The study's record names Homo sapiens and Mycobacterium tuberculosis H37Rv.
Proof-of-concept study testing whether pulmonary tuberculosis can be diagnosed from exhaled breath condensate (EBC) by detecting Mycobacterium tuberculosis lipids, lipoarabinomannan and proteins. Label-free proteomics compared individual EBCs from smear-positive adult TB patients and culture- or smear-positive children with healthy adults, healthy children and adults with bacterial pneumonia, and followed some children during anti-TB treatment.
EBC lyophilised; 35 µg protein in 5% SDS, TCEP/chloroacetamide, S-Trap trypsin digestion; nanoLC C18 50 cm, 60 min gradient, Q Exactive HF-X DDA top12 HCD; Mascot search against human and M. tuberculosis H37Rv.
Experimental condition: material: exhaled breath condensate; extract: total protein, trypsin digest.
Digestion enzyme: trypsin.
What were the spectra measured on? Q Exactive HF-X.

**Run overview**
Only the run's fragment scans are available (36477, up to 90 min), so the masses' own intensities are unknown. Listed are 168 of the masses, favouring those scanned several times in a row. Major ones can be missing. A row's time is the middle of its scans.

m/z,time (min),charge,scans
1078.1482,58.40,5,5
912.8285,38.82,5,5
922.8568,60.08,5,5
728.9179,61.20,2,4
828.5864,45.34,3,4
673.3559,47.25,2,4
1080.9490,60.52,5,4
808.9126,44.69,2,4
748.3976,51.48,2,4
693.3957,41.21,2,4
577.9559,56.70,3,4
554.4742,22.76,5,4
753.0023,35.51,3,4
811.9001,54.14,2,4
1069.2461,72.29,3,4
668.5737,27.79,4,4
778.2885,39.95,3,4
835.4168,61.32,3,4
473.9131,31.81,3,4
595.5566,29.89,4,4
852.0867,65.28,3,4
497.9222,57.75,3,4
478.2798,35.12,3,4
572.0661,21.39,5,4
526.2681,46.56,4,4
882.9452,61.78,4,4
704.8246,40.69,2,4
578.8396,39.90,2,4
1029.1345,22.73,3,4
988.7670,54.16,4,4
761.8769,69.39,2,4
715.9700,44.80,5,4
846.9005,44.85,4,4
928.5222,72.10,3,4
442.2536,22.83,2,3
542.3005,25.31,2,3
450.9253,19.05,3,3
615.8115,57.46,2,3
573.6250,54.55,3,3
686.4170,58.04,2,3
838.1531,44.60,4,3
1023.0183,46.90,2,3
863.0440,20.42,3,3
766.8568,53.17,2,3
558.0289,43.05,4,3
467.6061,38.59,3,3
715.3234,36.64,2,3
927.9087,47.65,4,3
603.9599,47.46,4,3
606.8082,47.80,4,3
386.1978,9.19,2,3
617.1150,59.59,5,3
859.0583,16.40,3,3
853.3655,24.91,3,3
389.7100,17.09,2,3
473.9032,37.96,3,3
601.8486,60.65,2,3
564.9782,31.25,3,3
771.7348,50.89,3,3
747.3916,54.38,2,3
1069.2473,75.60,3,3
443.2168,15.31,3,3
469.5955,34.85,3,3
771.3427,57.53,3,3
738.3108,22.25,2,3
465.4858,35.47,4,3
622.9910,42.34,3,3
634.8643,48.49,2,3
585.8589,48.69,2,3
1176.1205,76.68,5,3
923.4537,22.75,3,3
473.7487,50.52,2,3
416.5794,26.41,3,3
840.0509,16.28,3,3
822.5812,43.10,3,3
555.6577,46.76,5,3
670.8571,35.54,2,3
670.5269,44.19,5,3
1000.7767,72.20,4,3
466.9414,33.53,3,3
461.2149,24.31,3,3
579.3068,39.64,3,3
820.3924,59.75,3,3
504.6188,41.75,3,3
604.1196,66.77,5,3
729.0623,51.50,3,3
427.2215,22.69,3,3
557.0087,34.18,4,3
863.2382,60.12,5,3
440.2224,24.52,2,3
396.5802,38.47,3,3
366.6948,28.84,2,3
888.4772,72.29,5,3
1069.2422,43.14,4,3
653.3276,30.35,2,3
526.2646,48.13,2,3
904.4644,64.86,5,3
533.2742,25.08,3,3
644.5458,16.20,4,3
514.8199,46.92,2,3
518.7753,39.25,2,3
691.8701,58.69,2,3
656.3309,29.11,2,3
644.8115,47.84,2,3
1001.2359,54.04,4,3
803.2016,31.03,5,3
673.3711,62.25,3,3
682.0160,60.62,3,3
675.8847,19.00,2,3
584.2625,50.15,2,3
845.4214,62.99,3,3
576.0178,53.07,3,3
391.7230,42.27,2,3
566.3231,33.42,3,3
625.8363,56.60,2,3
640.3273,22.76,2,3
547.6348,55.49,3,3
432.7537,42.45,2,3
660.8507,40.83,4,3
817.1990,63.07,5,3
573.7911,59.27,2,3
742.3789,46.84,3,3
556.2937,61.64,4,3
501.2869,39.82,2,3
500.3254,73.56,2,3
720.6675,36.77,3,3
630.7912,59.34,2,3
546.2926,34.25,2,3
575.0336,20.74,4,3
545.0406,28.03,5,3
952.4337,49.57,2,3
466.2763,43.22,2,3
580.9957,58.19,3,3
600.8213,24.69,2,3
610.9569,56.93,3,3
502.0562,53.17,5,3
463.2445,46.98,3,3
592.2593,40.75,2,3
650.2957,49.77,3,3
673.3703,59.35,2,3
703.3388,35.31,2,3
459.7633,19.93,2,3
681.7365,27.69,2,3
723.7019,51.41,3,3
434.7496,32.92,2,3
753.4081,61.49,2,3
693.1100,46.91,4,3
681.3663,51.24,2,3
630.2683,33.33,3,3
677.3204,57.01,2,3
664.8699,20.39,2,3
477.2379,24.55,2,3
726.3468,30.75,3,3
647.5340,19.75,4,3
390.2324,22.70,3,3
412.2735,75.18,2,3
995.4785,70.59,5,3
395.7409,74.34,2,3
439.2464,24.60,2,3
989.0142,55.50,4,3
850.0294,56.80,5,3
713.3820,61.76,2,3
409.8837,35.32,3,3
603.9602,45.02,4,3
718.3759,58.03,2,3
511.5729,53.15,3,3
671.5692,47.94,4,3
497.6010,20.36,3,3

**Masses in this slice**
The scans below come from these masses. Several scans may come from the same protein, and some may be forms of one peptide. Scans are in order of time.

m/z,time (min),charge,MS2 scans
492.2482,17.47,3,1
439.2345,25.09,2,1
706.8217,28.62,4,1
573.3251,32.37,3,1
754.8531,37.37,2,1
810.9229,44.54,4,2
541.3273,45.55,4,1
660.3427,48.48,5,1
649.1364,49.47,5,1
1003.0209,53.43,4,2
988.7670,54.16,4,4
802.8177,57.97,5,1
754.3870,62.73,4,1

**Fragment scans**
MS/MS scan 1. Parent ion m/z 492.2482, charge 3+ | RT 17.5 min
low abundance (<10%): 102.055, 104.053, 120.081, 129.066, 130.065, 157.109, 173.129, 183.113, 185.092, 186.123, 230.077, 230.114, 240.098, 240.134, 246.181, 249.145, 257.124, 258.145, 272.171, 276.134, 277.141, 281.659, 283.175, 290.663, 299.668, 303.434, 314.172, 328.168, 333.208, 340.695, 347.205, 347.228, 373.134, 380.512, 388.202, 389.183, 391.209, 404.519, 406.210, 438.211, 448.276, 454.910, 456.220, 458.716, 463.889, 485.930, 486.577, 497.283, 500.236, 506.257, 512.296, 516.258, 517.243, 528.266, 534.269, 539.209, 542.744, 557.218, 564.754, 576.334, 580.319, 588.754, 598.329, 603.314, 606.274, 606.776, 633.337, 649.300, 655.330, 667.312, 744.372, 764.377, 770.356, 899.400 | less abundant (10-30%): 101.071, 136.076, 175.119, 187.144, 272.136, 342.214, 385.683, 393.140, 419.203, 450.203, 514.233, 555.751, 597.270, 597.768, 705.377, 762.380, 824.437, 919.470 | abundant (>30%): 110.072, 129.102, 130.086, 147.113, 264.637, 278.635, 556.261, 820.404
Marked peaks: y1 = 147.11 | y2 = 246.18 | y3 = 347.23 | y4 = 448.28 | y5 = 576.33 | y6 = 705.38 | y7 = 820.40 | y8 = 919.47 | b2 = 272.14 | b3 = 419.20 | b4 = 556.26 | b4²⁺ = 278.64 | b5 = 655.33 | b5²⁺ = 328.17 | b6 = 770.36 | b6²⁺ = 385.68 | b7 = 899.40 | b7²⁺ = 450.20 | b8²⁺ = 514.23 | b9²⁺ = 564.75 | y1-H2O = 129.10 | y1-NH3 = 130.09 | b9-H2O²⁺ = 555.75 | b10-H2O²⁺ = 606.27 | a3 = 391.21 | a4 = 528.27 | internal QT = 230.11 | internal DEQ = 373.13 | Q immonium = 101.07 | E immonium = 102.06 | H immonium = 110.07 | F immonium = 120.08 | b10-H2O²⁺ M+1 = 606.78
Top hit: RDFHVDEQTTVK
Confidence in the match: 99%

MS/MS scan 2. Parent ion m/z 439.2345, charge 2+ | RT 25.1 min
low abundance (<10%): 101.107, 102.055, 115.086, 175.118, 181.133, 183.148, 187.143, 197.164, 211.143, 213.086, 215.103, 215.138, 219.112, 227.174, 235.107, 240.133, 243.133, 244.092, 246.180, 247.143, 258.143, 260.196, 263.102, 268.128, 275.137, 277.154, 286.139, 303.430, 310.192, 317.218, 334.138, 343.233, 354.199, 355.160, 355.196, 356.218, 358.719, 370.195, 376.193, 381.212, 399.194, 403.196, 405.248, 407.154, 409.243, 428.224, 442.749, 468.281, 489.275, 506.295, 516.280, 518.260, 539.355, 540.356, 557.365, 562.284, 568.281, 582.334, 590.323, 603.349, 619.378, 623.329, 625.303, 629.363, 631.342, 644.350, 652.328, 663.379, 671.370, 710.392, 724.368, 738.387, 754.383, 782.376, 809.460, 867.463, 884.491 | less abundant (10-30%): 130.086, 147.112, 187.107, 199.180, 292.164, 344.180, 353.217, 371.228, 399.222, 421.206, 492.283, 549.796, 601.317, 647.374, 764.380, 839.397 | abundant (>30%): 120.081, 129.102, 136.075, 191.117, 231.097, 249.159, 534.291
Marked peaks: y2 = 231.10 | y3 = 344.18 | y5 = 601.32 | y6 = 764.38 | b2 = 277.15 | b3 = 405.25 | b4 = 534.29 | b5 = 647.37 | y2-H2O = 213.09 | b4-H2O = 516.28 | b5-H2O = 629.36 | a2 = 249.16 | a4 = 506.30 | a5 = 619.38 | internal KEL-H2O = 353.22 | internal KEL = 371.23 | internal YKE-H2O = 403.20 | internal YKE = 421.21 | internal KELP = 468.28 | K immonium = 101.11 | E immonium = 102.06 | Y immonium = 136.08
Top hit: LYKELPD
Confidence in the match: 95%

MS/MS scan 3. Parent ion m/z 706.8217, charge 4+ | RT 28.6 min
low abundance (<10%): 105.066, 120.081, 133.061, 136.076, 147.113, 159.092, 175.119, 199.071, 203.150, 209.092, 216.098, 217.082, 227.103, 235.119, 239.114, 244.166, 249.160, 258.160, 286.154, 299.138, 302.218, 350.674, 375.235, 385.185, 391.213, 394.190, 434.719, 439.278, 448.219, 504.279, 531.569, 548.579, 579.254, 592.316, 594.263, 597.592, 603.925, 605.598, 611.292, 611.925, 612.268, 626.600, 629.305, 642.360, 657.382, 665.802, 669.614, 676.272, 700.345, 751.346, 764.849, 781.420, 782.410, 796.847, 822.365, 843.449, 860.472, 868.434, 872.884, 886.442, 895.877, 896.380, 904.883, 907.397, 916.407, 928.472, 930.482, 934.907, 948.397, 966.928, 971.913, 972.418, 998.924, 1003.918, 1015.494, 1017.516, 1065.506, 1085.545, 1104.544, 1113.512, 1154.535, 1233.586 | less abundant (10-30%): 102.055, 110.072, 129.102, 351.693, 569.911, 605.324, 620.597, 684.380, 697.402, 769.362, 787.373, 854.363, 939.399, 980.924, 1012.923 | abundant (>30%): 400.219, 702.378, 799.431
Marked peaks: y1 = 175.12 | y3 = 375.24 | y4 = 504.28 | y5 = 605.32 | y6 = 702.38 | y6²⁺ = 351.69 | y7 = 799.43 | y7²⁺ = 400.22 | y8 = 928.47 | b6 = 676.27 | b11²⁺ = 665.80 | b13²⁺ = 796.85 | b13³⁺ = 531.57 | b14²⁺ = 854.36 | b14³⁺ = 569.91 | b15²⁺ = 904.88 | b16²⁺ = 948.40 | b17²⁺ = 1012.92 | y7-H2O = 781.42 | y7-NH3 = 782.41 | y7-H2O²⁺ = 391.21 | y18-H2O²⁺ = 1065.51 | b15-H2O²⁺ = 895.88 | b15-NH3²⁺ = 896.38 | b16-H2O²⁺ = 939.40 | b17-H2O²⁺ = 1003.92 | internal DT-H2O = 199.07 | internal EP-H2O = 209.09 | internal DT = 217.08 | internal EP = 227.10 | E immonium = 102.06 | H immonium = 110.07 | F immonium = 120.08
Top hit: AEM[Oxidation]GRN[Deamidated]RDFVHFDDTSEPPTETVR with an M+1 precursor
Confidence in the match: 90%

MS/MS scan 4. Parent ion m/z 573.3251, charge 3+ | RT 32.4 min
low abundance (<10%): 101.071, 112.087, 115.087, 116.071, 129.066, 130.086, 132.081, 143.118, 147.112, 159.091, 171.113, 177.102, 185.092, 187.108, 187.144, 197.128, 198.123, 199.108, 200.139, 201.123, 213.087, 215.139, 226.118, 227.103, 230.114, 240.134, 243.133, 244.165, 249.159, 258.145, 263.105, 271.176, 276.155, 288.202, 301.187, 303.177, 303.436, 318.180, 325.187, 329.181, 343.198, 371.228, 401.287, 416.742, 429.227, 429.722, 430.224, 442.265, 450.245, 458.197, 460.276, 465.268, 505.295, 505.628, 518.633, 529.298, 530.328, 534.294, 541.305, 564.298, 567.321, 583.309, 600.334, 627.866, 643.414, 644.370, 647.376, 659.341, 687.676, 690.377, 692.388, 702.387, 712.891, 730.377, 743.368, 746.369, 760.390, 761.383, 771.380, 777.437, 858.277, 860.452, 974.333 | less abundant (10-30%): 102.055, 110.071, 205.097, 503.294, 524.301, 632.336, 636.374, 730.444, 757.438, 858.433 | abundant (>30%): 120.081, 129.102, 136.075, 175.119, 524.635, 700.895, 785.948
Marked peaks: y1 = 175.12 | y2 = 288.20 | y3 = 401.29 | y4 = 530.33 | y5 = 643.41 | y6 = 730.44 | y10²⁺ = 636.37 | y11²⁺ = 700.90 | y12²⁺ = 757.44 | y12³⁺ = 505.30 | y13²⁺ = 785.95 | y13³⁺ = 524.30 | b2 = 205.10 | b3 = 318.18 | b11²⁺ = 659.34 | y2-NH3 = 271.18 | y10-NH3²⁺ = 627.87 | y11-NH3²⁺ = 692.39 | y13-NH3²⁺ = 777.44 | a2 = 177.10 | prec-H2O³⁺ = 567.32 | internal LEK = 371.23 | Q immonium = 101.07 | E immonium = 102.06 | R-NH3 immonium = 112.09 | F immonium = 120.08 | y12³⁺ M+1 = 505.63 | y13³⁺ M+1 = 524.64
Top hit: FGLEKRQESLELIR
Confidence in the match: 99%

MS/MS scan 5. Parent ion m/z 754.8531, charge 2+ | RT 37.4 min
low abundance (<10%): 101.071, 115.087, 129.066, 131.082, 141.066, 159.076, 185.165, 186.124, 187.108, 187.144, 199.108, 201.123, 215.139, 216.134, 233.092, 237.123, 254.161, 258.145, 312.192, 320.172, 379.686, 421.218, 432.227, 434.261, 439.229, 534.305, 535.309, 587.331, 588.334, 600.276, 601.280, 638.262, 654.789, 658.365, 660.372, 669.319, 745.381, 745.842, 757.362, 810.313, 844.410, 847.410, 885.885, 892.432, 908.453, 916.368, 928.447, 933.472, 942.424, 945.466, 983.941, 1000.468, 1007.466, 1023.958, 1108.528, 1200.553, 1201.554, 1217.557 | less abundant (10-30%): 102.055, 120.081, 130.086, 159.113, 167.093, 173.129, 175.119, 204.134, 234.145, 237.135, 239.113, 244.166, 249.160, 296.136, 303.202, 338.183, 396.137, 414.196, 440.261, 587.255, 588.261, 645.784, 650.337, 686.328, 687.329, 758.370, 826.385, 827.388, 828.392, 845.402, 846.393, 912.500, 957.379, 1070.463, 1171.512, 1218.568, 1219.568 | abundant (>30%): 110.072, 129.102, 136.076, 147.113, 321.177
Marked peaks: none
Top hit: none found

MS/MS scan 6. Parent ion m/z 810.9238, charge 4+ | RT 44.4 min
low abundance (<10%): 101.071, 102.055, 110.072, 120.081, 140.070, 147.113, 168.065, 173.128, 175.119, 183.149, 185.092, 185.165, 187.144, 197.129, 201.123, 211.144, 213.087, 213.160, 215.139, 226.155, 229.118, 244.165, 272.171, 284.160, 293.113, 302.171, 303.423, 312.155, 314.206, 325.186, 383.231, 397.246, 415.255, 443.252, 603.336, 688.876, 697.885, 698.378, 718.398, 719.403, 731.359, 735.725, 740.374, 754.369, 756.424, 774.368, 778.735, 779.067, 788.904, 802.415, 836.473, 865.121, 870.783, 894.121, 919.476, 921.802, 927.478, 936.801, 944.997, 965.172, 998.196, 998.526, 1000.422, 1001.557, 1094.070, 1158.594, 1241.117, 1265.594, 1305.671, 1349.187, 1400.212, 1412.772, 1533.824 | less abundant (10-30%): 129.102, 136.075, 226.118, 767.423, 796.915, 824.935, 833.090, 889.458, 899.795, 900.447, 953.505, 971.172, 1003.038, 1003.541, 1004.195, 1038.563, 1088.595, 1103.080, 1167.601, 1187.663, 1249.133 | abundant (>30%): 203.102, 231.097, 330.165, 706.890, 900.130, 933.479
Marked peaks: y1 = 175.12 | y2 = 272.17 | y9²⁺ = 603.34 | y12²⁺ = 767.42 | y13²⁺ = 824.94 | y14²⁺ = 889.46 | y15²⁺ = 953.51 | y16²⁺ = 1003.04 | y17²⁺ = 1038.56 | y18²⁺ = 1103.08 | y18³⁺ = 735.73 | y19²⁺ = 1167.60 | y19³⁺ = 778.74 | y20²⁺ = 1249.13 | y20³⁺ = 833.09 | y21²⁺ = 1305.67 | y21³⁺ = 870.78 | y22²⁺ = 1349.19 | y22³⁺ = 899.80 | y23³⁺ = 933.48 | y24³⁺ = 971.17 | y25³⁺ = 1004.20 | b2 = 231.10 | b3 = 330.17 | b4 = 443.25 | y9-H2O = 1187.66 | y15-NH3²⁺ = 945.00 | y18-H2O²⁺ = 1094.07 | y19-H2O²⁺ = 1158.59 | b2-H2O = 213.09 | b3-H2O = 312.16 | a2 = 203.10 | a3 = 302.17 | a4 = 415.26 | internal SL-CO = 173.13 | internal VL-CO = 185.17 | internal LT-CO = 187.14 | internal LT-H2O = 197.13 | internal SL = 201.12 | internal VL = 213.16 | internal LT = 215.14 | internal PQ = 226.12 | internal KP = 226.16 | internal EV = 229.12 | internal YE = 293.11 | internal VLT = 314.21 | Q immonium = 101.07 | E immonium = 102.06 | H immonium = 110.07 | Y immonium = 136.08 | y19³⁺ M+1 = 779.07 | y22³⁺ M+1 = 900.13 | y16²⁺ M+1 = 1003.54
Top hit: TEVLTSLYEEAVKEDNTIHWTRPQKPR
Confidence in the match: 99%

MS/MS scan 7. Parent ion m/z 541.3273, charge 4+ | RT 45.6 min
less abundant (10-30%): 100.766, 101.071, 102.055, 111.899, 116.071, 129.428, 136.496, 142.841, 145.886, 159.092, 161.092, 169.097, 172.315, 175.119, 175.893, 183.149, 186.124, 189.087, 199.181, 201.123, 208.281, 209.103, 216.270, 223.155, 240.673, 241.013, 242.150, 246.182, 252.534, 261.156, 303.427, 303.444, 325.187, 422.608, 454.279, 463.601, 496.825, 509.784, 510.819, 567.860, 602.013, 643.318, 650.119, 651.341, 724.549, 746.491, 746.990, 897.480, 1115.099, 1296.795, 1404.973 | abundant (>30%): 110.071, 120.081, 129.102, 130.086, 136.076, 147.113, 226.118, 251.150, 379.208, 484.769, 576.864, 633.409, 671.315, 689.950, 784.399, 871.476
Marked peaks: y1 = 147.11 | y2 = 246.18 | y9²⁺ = 576.86 | y10²⁺ = 633.41 | y10³⁺ = 422.61 | y11²⁺ = 689.95 | y12²⁺ = 746.49 | b2 = 251.15 | b4 = 379.21 | b6 = 671.32 | b7 = 784.40 | b8 = 897.48 | b15³⁺ = 602.01 | y1-H2O = 129.10 | y1-NH3 = 130.09 | a2 = 223.16 | a6 = 643.32 | internal PQ = 226.12 | internal QL = 242.15 | Q immonium = 101.07 | E immonium = 102.06 | H immonium = 110.07 | Y immonium = 136.08 | y12²⁺ M+1 = 746.99
Top hit: HLGAYELLLK[Carbamidomethyl]VRPQQLVK
Confidence in the match: 65%

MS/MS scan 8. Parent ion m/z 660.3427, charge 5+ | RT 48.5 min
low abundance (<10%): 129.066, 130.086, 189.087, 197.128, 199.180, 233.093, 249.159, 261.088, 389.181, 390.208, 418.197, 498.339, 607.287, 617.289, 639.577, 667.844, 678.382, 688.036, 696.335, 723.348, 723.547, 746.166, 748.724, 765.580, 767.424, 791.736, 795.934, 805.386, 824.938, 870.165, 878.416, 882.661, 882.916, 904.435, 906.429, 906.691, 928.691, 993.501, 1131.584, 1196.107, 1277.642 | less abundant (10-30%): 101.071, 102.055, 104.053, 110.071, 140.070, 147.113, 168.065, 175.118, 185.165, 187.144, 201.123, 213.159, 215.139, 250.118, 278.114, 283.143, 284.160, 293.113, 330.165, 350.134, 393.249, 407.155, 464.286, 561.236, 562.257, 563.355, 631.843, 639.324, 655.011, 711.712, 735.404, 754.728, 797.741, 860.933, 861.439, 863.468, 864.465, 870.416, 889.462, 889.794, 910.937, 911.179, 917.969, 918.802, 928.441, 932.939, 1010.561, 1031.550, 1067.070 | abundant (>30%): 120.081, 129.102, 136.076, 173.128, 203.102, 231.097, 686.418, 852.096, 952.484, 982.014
Marked peaks: y1 = 175.12 | y9²⁺ = 631.84 | y12²⁺ = 795.93 | y14²⁺ = 917.97 | y15²⁺ = 982.01 | y15³⁺ = 655.01 | y16²⁺ = 1031.55 | y16³⁺ = 688.04 | y17²⁺ = 1067.07 | y17³⁺ = 711.71 | y18²⁺ = 1131.58 | y18³⁺ = 754.73 | y19²⁺ = 1196.11 | y19³⁺ = 797.74 | y20²⁺ = 1277.64 | y20³⁺ = 852.10 | y21³⁺ = 889.79 | y22³⁺ = 918.80 | y23³⁺ = 952.48 | b2 = 231.10 | b3 = 330.17 | b8-H2O = 889.46 | a2 = 203.10 | Q immonium = 101.07 | E immonium = 102.06 | H immonium = 110.07 | Y immonium = 136.08
Top hit: TEVLTSLYEEAVKEDNTIHWTRPQK[Carbamidomethyl]PR
Confidence in the match: 35%
Alternatives: TEVLTSLYEEAVKEDNTIH[Carbamidomethyl]WTRPQKPR (30%); TEVLTSLYEEAVKE[Carbamidomethyl]DNTIHWTRPQKPR (5%)
Positional isomers that this scan does not fully resolve.

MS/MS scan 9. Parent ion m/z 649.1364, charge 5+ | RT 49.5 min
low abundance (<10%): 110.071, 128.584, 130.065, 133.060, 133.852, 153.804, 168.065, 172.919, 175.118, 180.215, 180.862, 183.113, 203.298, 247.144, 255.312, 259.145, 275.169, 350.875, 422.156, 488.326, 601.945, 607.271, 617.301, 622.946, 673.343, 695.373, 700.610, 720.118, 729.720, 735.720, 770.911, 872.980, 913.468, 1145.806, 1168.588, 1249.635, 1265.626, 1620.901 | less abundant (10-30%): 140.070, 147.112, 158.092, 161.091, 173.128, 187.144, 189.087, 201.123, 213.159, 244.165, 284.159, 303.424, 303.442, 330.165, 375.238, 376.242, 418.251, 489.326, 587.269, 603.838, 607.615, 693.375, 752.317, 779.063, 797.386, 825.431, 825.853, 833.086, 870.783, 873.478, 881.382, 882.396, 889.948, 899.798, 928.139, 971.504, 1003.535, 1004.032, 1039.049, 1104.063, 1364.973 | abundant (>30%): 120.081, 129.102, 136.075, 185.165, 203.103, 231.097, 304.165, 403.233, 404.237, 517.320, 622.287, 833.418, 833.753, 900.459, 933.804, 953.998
Marked peaks: y1 = 175.12 | y13²⁺ = 825.43 | y14²⁺ = 889.95 | y15²⁺ = 954.00 | y16²⁺ = 1003.54 | y17²⁺ = 1039.05 | y19³⁺ = 779.06 | y20²⁺ = 1249.64 | y20³⁺ = 833.42 | y23³⁺ = 933.80 | y24³⁺ = 971.50 | b2 = 231.10 | b3 = 330.17 | y1-NH3 = 158.09 | a2 = 203.10 | internal YEE = 422.16 | H immonium = 110.07 | Y immonium = 136.08 | y20³⁺ M+1 = 833.75 | y16²⁺ M+1 = 1004.03
Top hit: TEVLTSLYEEAVKEDN[Deamidated]TIHWTRPQKPR
Confidence in the match: 40%
Alternatives: TEVLTSLYEEAVKEDNTIHWTRPQ[Deamidated]KPR (40%)
Positional isomers that this scan does not fully resolve.

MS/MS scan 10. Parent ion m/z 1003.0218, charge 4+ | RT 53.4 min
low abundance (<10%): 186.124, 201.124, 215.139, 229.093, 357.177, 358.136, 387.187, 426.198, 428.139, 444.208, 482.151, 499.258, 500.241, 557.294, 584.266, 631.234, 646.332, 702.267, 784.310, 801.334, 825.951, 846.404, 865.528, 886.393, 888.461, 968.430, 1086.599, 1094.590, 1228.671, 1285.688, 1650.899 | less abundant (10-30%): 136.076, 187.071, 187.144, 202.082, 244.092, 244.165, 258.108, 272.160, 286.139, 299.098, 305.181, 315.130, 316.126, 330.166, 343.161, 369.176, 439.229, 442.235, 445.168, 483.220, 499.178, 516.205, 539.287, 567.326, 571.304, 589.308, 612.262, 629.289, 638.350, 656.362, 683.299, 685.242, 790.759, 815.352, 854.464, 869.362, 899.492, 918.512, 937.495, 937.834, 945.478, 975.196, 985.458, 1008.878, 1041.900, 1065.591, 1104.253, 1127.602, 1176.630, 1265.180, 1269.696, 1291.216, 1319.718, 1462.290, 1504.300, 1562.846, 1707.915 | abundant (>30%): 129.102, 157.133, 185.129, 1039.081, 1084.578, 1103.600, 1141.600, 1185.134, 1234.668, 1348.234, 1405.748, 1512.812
Marked peaks: y3 = 305.18 | y4 = 499.26 | y5 = 646.33 | y7 = 846.40 | y8 = 945.48 | y10 = 1141.60 | y10²⁺ = 571.30 | y11 = 1269.70 | y15 = 1707.92 | y15²⁺ = 854.46 | y16²⁺ = 918.51 | y19²⁺ = 1039.08 | y20²⁺ = 1103.60 | y21²⁺ = 1185.13 | y22²⁺ = 1234.67 | y23²⁺ = 1291.22 | y24²⁺ = 1319.72 | y25²⁺ = 1348.23 | y26²⁺ = 1405.75 | y26³⁺ = 937.50 | y27²⁺ = 1462.29 | y27³⁺ = 975.20 | y28²⁺ = 1512.81 | y28³⁺ = 1008.88 | y29³⁺ = 1041.90 | y32³⁺ = 1127.60 | b2 = 185.13 | b3 = 272.16 | b5 = 500.24 | b6 = 629.29 | b8 = 815.35 | b9 = 886.39 | b10 = 985.46 | y1-H2O = 129.10 | y20-H2O²⁺ = 1094.59 | y21-NH3²⁺ = 1176.63 | y28-NH3²⁺ = 1504.30 | b4-NH3 = 369.18 | b5-NH3 = 483.22 | b6-NH3 = 612.26 | b7-NH3 = 683.30 | b9-NH3 = 869.36 | b10-NH3 = 968.43 | a2 = 157.13 | a3 = 244.17 | internal AD = 187.07 | internal TL-CO = 187.14 | internal IS = 201.12 | internal SN = 202.08 | internal TL = 215.14 | internal NN = 229.09 | internal NE = 244.09 | internal ADA = 258.11 | internal DAV = 286.14 | internal NEA = 315.13 | internal SNN = 316.13 | internal TLD = 330.17 | internal LDGG = 343.16 | internal ADAV = 357.18 | internal NNE = 358.14 | internal DAVT = 387.19 | internal PNNL = 439.23 | internal SNNE = 445.17 | internal PNNLK = 567.33 | Y immonium = 136.08 | y26³⁺ M+1 = 937.83
Top hit: AISNNEADAVTLDGGLVYEAGLKPNNLKPVVAEFH[Carbamidomethyl]GTK
Confidence in the match: 60%
Alternatives: AISNNEADAVTLDGGLVYEAGLKPNNLKPVVAE[Carbamidomethyl]FHGTK (10%)
Positional isomers that this scan does not fully resolve.

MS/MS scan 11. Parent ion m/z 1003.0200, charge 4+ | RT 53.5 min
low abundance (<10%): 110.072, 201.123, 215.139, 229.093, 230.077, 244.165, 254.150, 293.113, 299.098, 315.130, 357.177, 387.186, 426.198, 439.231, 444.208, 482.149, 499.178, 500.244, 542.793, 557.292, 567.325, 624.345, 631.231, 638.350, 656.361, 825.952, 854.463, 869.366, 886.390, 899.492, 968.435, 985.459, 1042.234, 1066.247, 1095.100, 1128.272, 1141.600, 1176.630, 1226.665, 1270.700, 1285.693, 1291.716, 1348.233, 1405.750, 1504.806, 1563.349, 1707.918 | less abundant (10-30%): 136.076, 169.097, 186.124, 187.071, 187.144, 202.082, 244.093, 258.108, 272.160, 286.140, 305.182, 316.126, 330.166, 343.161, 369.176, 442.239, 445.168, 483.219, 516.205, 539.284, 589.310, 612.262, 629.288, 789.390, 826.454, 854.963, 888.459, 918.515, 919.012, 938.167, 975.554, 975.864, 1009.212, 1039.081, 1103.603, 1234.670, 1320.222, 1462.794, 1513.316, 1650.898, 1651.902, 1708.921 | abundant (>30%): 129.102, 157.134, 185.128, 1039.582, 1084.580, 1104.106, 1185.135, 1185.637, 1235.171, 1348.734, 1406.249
Marked peaks: y3 = 305.18 | y4 = 442.24 | y5 = 589.31 | y7 = 789.39 | y8 = 888.46 | y10 = 1084.58 | y10²⁺ = 542.79 | y15 = 1707.92 | y15²⁺ = 854.46 | y16²⁺ = 918.52 | y19²⁺ = 1039.08 | y20²⁺ = 1103.60 | y21²⁺ = 1185.14 | y22²⁺ = 1234.67 | y25²⁺ = 1348.23 | y26²⁺ = 1405.75 | b2 = 185.13 | b3 = 272.16 | b5 = 500.24 | b6 = 629.29 | b9 = 886.39 | b10 = 985.46 | y1-H2O = 129.10 | y20-NH3²⁺ = 1095.10 | y21-NH3²⁺ = 1176.63 | b3-H2O = 254.15 | b4-NH3 = 369.18 | b5-NH3 = 483.22 | b6-NH3 = 612.26 | b9-NH3 = 869.37 | b10-NH3 = 968.44 | a2 = 157.13 | a3 = 244.17 | internal DGG = 230.08 | internal ADA = 258.11 | internal DAV = 286.14 | internal NEA = 315.13 | internal SNN = 316.13 | internal TLD = 330.17 | internal LDGG = 343.16 | internal ADAV = 357.18 | internal DAVT = 387.19 | internal PNNL = 439.23 | internal SNNE = 445.17 | internal PNNLK[Carbamidomethyl] = 624.35 | H immonium = 110.07 | Y immonium = 136.08 | y15²⁺ M+1 = 854.96 | y19²⁺ M+1 = 1039.58 | y20²⁺ M+1 = 1104.11 | y15 M+1 = 1708.92
Top hit: AISNNEADAVTLDGGLVYEAGLKPNNLK[Carbamidomethyl]PVVAEFHGTK
Confidence in the match: 40%
Alternatives: AISNNEADAVTLDGGLVYEAGLK[Carbamidomethyl]PNNLKPVVAEFHGTK (35%)
Positional isomers that this scan does not fully resolve.

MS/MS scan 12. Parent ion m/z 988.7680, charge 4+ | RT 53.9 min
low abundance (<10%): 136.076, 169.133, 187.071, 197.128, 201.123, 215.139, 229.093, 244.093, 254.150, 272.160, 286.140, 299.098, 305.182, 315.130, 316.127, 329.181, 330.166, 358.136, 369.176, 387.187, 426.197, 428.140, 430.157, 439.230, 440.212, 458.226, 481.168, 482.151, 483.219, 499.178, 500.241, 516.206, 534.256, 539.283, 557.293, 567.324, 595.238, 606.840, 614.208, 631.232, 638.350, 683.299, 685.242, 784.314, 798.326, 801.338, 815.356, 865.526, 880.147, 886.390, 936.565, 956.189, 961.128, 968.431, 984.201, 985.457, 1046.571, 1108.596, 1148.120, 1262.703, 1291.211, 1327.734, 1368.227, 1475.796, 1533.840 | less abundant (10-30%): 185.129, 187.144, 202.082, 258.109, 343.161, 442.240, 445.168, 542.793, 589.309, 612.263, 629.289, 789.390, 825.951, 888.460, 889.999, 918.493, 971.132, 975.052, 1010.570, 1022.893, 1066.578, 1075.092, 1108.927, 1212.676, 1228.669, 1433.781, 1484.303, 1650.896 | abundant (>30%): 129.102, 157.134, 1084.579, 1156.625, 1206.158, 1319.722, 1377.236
Marked peaks: y3 = 305.18 | y4 = 442.24 | y5 = 589.31 | y7 = 789.39 | y8 = 888.46 | y10 = 1084.58 | y10²⁺ = 542.79 | y11 = 1212.68 | y11²⁺ = 606.84 | y15 = 1650.90 | y15²⁺ = 825.95 | y16²⁺ = 890.00 | y18²⁺ = 975.05 | y19²⁺ = 1010.57 | y20²⁺ = 1075.09 | y21²⁺ = 1156.63 | y22²⁺ = 1206.16 | y23²⁺ = 1262.70 | y24²⁺ = 1291.21 | y25²⁺ = 1319.72 | y25³⁺ = 880.15 | y26²⁺ = 1377.24 | y26³⁺ = 918.49 | y27²⁺ = 1433.78 | y27³⁺ = 956.19 | y28²⁺ = 1484.30 | y29²⁺ = 1533.84 | y29³⁺ = 1022.89 | y30³⁺ = 1046.57 | y32³⁺ = 1108.60 | b2 = 185.13 | b3 = 272.16 | b5 = 500.24 | b6 = 629.29 | b8 = 815.36 | b9 = 886.39 | b10 = 985.46 | y1-H2O = 129.10 | y10-H2O = 1066.58 | y21-NH3²⁺ = 1148.12 | y26-H2O²⁺ = 1368.23 | y28-NH3²⁺ = 1475.80 | b3-H2O = 254.15 | b4-NH3 = 369.18 | b5-NH3 = 483.22 | b6-NH3 = 612.26 | b7-NH3 = 683.30 | b8-NH3 = 798.33 | b10-NH3 = 968.43 | a2 = 157.13 | internal PV-CO = 169.13 | internal AD = 187.07 | internal TL-CO = 187.14 | internal PV = 197.13 | internal IS = 201.12 | internal SN = 202.08 | internal TL = 215.14 | internal NN = 229.09 | internal NE = 244.09 | internal ADA = 258.11 | internal DAV = 286.14 | internal NEA = 315.13 | internal SNN = 316.13 | internal TLD = 330.17 | internal LDGG = 343.16 | internal NNE = 358.14 | internal DAVT = 387.19 | internal NEAD = 430.16 | internal PNNL = 439.23 | internal SNNE = 445.17 | internal PNNLK = 567.32 | Y immonium = 136.08 | y32³⁺ M+1 = 1108.93
Top hit: AISNNEADAVTLDGGLVYEAGLKPNNLKPVVAEFHGTK
Confidence in the match: 99%

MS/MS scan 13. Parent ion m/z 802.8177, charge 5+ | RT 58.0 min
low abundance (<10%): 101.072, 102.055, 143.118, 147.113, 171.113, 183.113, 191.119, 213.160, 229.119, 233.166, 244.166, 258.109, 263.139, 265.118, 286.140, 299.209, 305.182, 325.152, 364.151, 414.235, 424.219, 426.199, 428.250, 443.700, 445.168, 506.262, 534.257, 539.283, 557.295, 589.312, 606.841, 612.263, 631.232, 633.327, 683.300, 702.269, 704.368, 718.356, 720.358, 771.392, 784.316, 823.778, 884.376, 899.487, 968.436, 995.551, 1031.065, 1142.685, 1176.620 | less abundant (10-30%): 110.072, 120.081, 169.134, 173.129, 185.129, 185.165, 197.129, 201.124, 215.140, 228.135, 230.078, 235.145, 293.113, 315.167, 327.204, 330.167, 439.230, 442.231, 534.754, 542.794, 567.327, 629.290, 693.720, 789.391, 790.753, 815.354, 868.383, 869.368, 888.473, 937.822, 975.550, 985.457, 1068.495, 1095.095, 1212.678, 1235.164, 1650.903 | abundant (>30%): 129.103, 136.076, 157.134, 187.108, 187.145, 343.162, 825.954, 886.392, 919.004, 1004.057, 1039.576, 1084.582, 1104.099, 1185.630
Relative to scan 12, this peptide measures about 58.01 Da heavier. Shared peaks include scan 12's y5, y7, y10, y10²⁺, y11, y11²⁺, y15 and y15²⁺. Moved by the same mass, divided by the ion's charge: that scan's y16²⁺ to 919.00, y18²⁺ to 1004.06, y19²⁺ to 1039.58, y20²⁺ to 1104.10, y21²⁺ to 1185.63.
Marked peaks: y1 = 147.11 | y3 = 305.18 | y5 = 589.31 | y6 = 718.36 | y7 = 789.39 | y10 = 1084.58 | y10²⁺ = 542.79 | y11 = 1212.68 | y11²⁺ = 606.84 | y15 = 1650.90 | y15²⁺ = 825.95 | y16²⁺ = 919.00 | y17²⁺ = 975.55 | y18²⁺ = 1004.06 | y19²⁺ = 1039.58 | y20²⁺ = 1104.10 | y21²⁺ = 1185.63 | y21³⁺ = 790.75 | y22²⁺ = 1235.16 | y22³⁺ = 823.78 | y25³⁺ = 899.49 | y26³⁺ = 937.82 | b2 = 185.13 | b6 = 629.29 | b8 = 815.35 | b9 = 886.39 | b10 = 985.46 | y1-H2O = 129.10 | y18-NH3²⁺ = 995.55 | y19-NH3²⁺ = 1031.07 | y20-H2O²⁺ = 1095.10 | y21-H2O²⁺ = 1176.62 | b6-NH3 = 612.26 | b7-NH3 = 683.30 | b9-H2O = 868.38 | b9-NH3 = 869.37 | b10-NH3 = 968.44 | b11-H2O = 1068.50 | a2 = 157.13 | a3 = 244.17 | internal AV-CO = 143.12 | internal PV-CO = 169.13 | internal AV = 171.11 | internal IS-CO = 173.13 | internal IS-H2O = 183.11 | internal LV-CO = 185.17 | internal TL-CO = 187.15 | internal PV = 197.13 | internal IS = 201.12 | internal LV = 213.16 | internal TL = 215.14 | internal NL = 228.14 | internal LD = 229.12 | internal DGG = 230.08 | internal VY-CO = 235.15 | internal ADA = 258.11 | internal VY = 263.14 | internal YE-CO = 265.12 | internal DAV = 286.14 | internal YE = 293.11 | internal ISN = 315.17 | internal GGLV = 327.20 | internal TLD = 330.17 | internal LDGG = 343.16 | internal YEA = 364.15 | internal AGLK[Carboxymethyl] = 428.25 | internal PNNL = 439.23 | internal SNNE = 445.17 | internal PNNLK = 567.33 | E immonium = 102.06 | H immonium = 110.07 | F immonium = 120.08 | Y immonium = 136.08
Top hit: AISNNEADAVTLDGGLVYEAGLK[Carboxymethyl]PNNLKPVVAEFHGTK
Confidence in the match: 75%

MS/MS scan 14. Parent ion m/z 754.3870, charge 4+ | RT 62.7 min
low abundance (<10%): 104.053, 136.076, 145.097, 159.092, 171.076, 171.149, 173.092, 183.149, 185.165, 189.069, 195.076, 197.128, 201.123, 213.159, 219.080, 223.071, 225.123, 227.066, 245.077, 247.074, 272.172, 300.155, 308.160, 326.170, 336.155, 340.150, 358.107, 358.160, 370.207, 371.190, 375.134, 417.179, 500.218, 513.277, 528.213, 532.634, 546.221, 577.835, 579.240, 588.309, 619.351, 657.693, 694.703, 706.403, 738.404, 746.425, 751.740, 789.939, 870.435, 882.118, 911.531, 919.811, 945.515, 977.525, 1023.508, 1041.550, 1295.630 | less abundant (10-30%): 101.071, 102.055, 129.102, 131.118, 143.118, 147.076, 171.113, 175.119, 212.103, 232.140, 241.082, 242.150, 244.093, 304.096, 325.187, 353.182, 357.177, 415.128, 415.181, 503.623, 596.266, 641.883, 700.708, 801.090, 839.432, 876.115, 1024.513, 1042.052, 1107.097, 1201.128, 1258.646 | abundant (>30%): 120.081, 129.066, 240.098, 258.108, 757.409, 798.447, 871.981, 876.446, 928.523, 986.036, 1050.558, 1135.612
Marked peaks: y1 = 175.12 | y2 = 232.14 | y8 = 798.45 | y9 = 911.53 | y11²⁺ = 577.84 | y12²⁺ = 641.88 | y13²⁺ = 706.40 | y14³⁺ = 503.62 | y15³⁺ = 532.63 | y16²⁺ = 871.98 | y17²⁺ = 928.52 | y17³⁺ = 619.35 | y18²⁺ = 986.04 | y18³⁺ = 657.69 | y19²⁺ = 1050.56 | y19³⁺ = 700.71 | y20²⁺ = 1107.10 | y20³⁺ = 738.40 | y21²⁺ = 1135.61 | y21³⁺ = 757.41 | y22²⁺ = 1201.13 | y22³⁺ = 801.09 | y23²⁺ = 1258.65 | y23³⁺ = 839.43 | y24³⁺ = 882.12 | y25³⁺ = 919.81 | b2 = 258.11 | b3 = 371.19 | y5-H2O = 513.28 | y15-NH3²⁺ = 789.94 | y18-NH3²⁺ = 977.53 | y19-H2O²⁺ = 1041.55 | y19-NH3²⁺ = 1042.05 | b2-H2O = 240.10 | b2-NH3 = 241.08 | b3-H2O = 353.18 | b5-H2O = 596.27 | a1 = 102.06 | internal GL-CO = 143.12 | internal GL = 171.11 | internal IV-CO = 185.17 | internal MG = 189.07 | internal IV = 213.16 | internal DM-CO = 219.08 | internal ED-H2O = 227.07 | internal QL = 242.15 | internal QD = 244.09 | internal ED = 245.08 | internal DM = 247.07 | internal GLE = 300.16 | internal DMG = 304.10 | internal LED-H2O = 340.15 | internal LQD = 357.18 | internal LED = 358.16 | internal QLQ = 370.21 | internal QDM = 375.13 | internal GLED = 415.18 | internal DMGL = 417.18 | Q immonium = 101.07 | M immonium = 104.05 | F immonium = 120.08
Top hit: EQLQDMGLEDLFSPEKSRLPGIVAEGR
Confidence in the match: 99%

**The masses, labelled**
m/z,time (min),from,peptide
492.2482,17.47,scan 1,RDFHVDEQTTVK
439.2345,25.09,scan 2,LYKELPD
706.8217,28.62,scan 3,AEM[Oxidation]GRN[Deamidated]RDFVHFDDTSEPPTETVR with an M+1 precursor
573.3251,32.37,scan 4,FGLEKRQESLELIR
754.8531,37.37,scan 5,not assigned
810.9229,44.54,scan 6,TEVLTSLYEEAVKEDNTIHWTRPQKPR
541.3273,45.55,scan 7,HLGAYELLLK[Carbamidomethyl]VRPQQLVK (uncertain)
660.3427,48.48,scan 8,TEVLTSLYEEAVKEDNTIHWTRPQK[Carbamidomethyl]PR (only a guess)
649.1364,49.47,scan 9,TEVLTSLYEEAVKEDN[Deamidated]TIHWTRPQKPR (site uncertain)
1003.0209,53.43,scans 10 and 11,AISNNEADAVTLDGGLVYEAGLKPNNLKPVVAEFH[Carbamidomethyl]GTK (uncertain)
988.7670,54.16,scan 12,AISNNEADAVTLDGGLVYEAGLKPNNLKPVVAEFHGTK
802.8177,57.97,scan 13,AISNNEADAVTLDGGLVYEAGLK[Carboxymethyl]PNNLKPVVAEFHGTK (uncertain)
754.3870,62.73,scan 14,EQLQDMGLEDLFSPEKSRLPGIVAEGR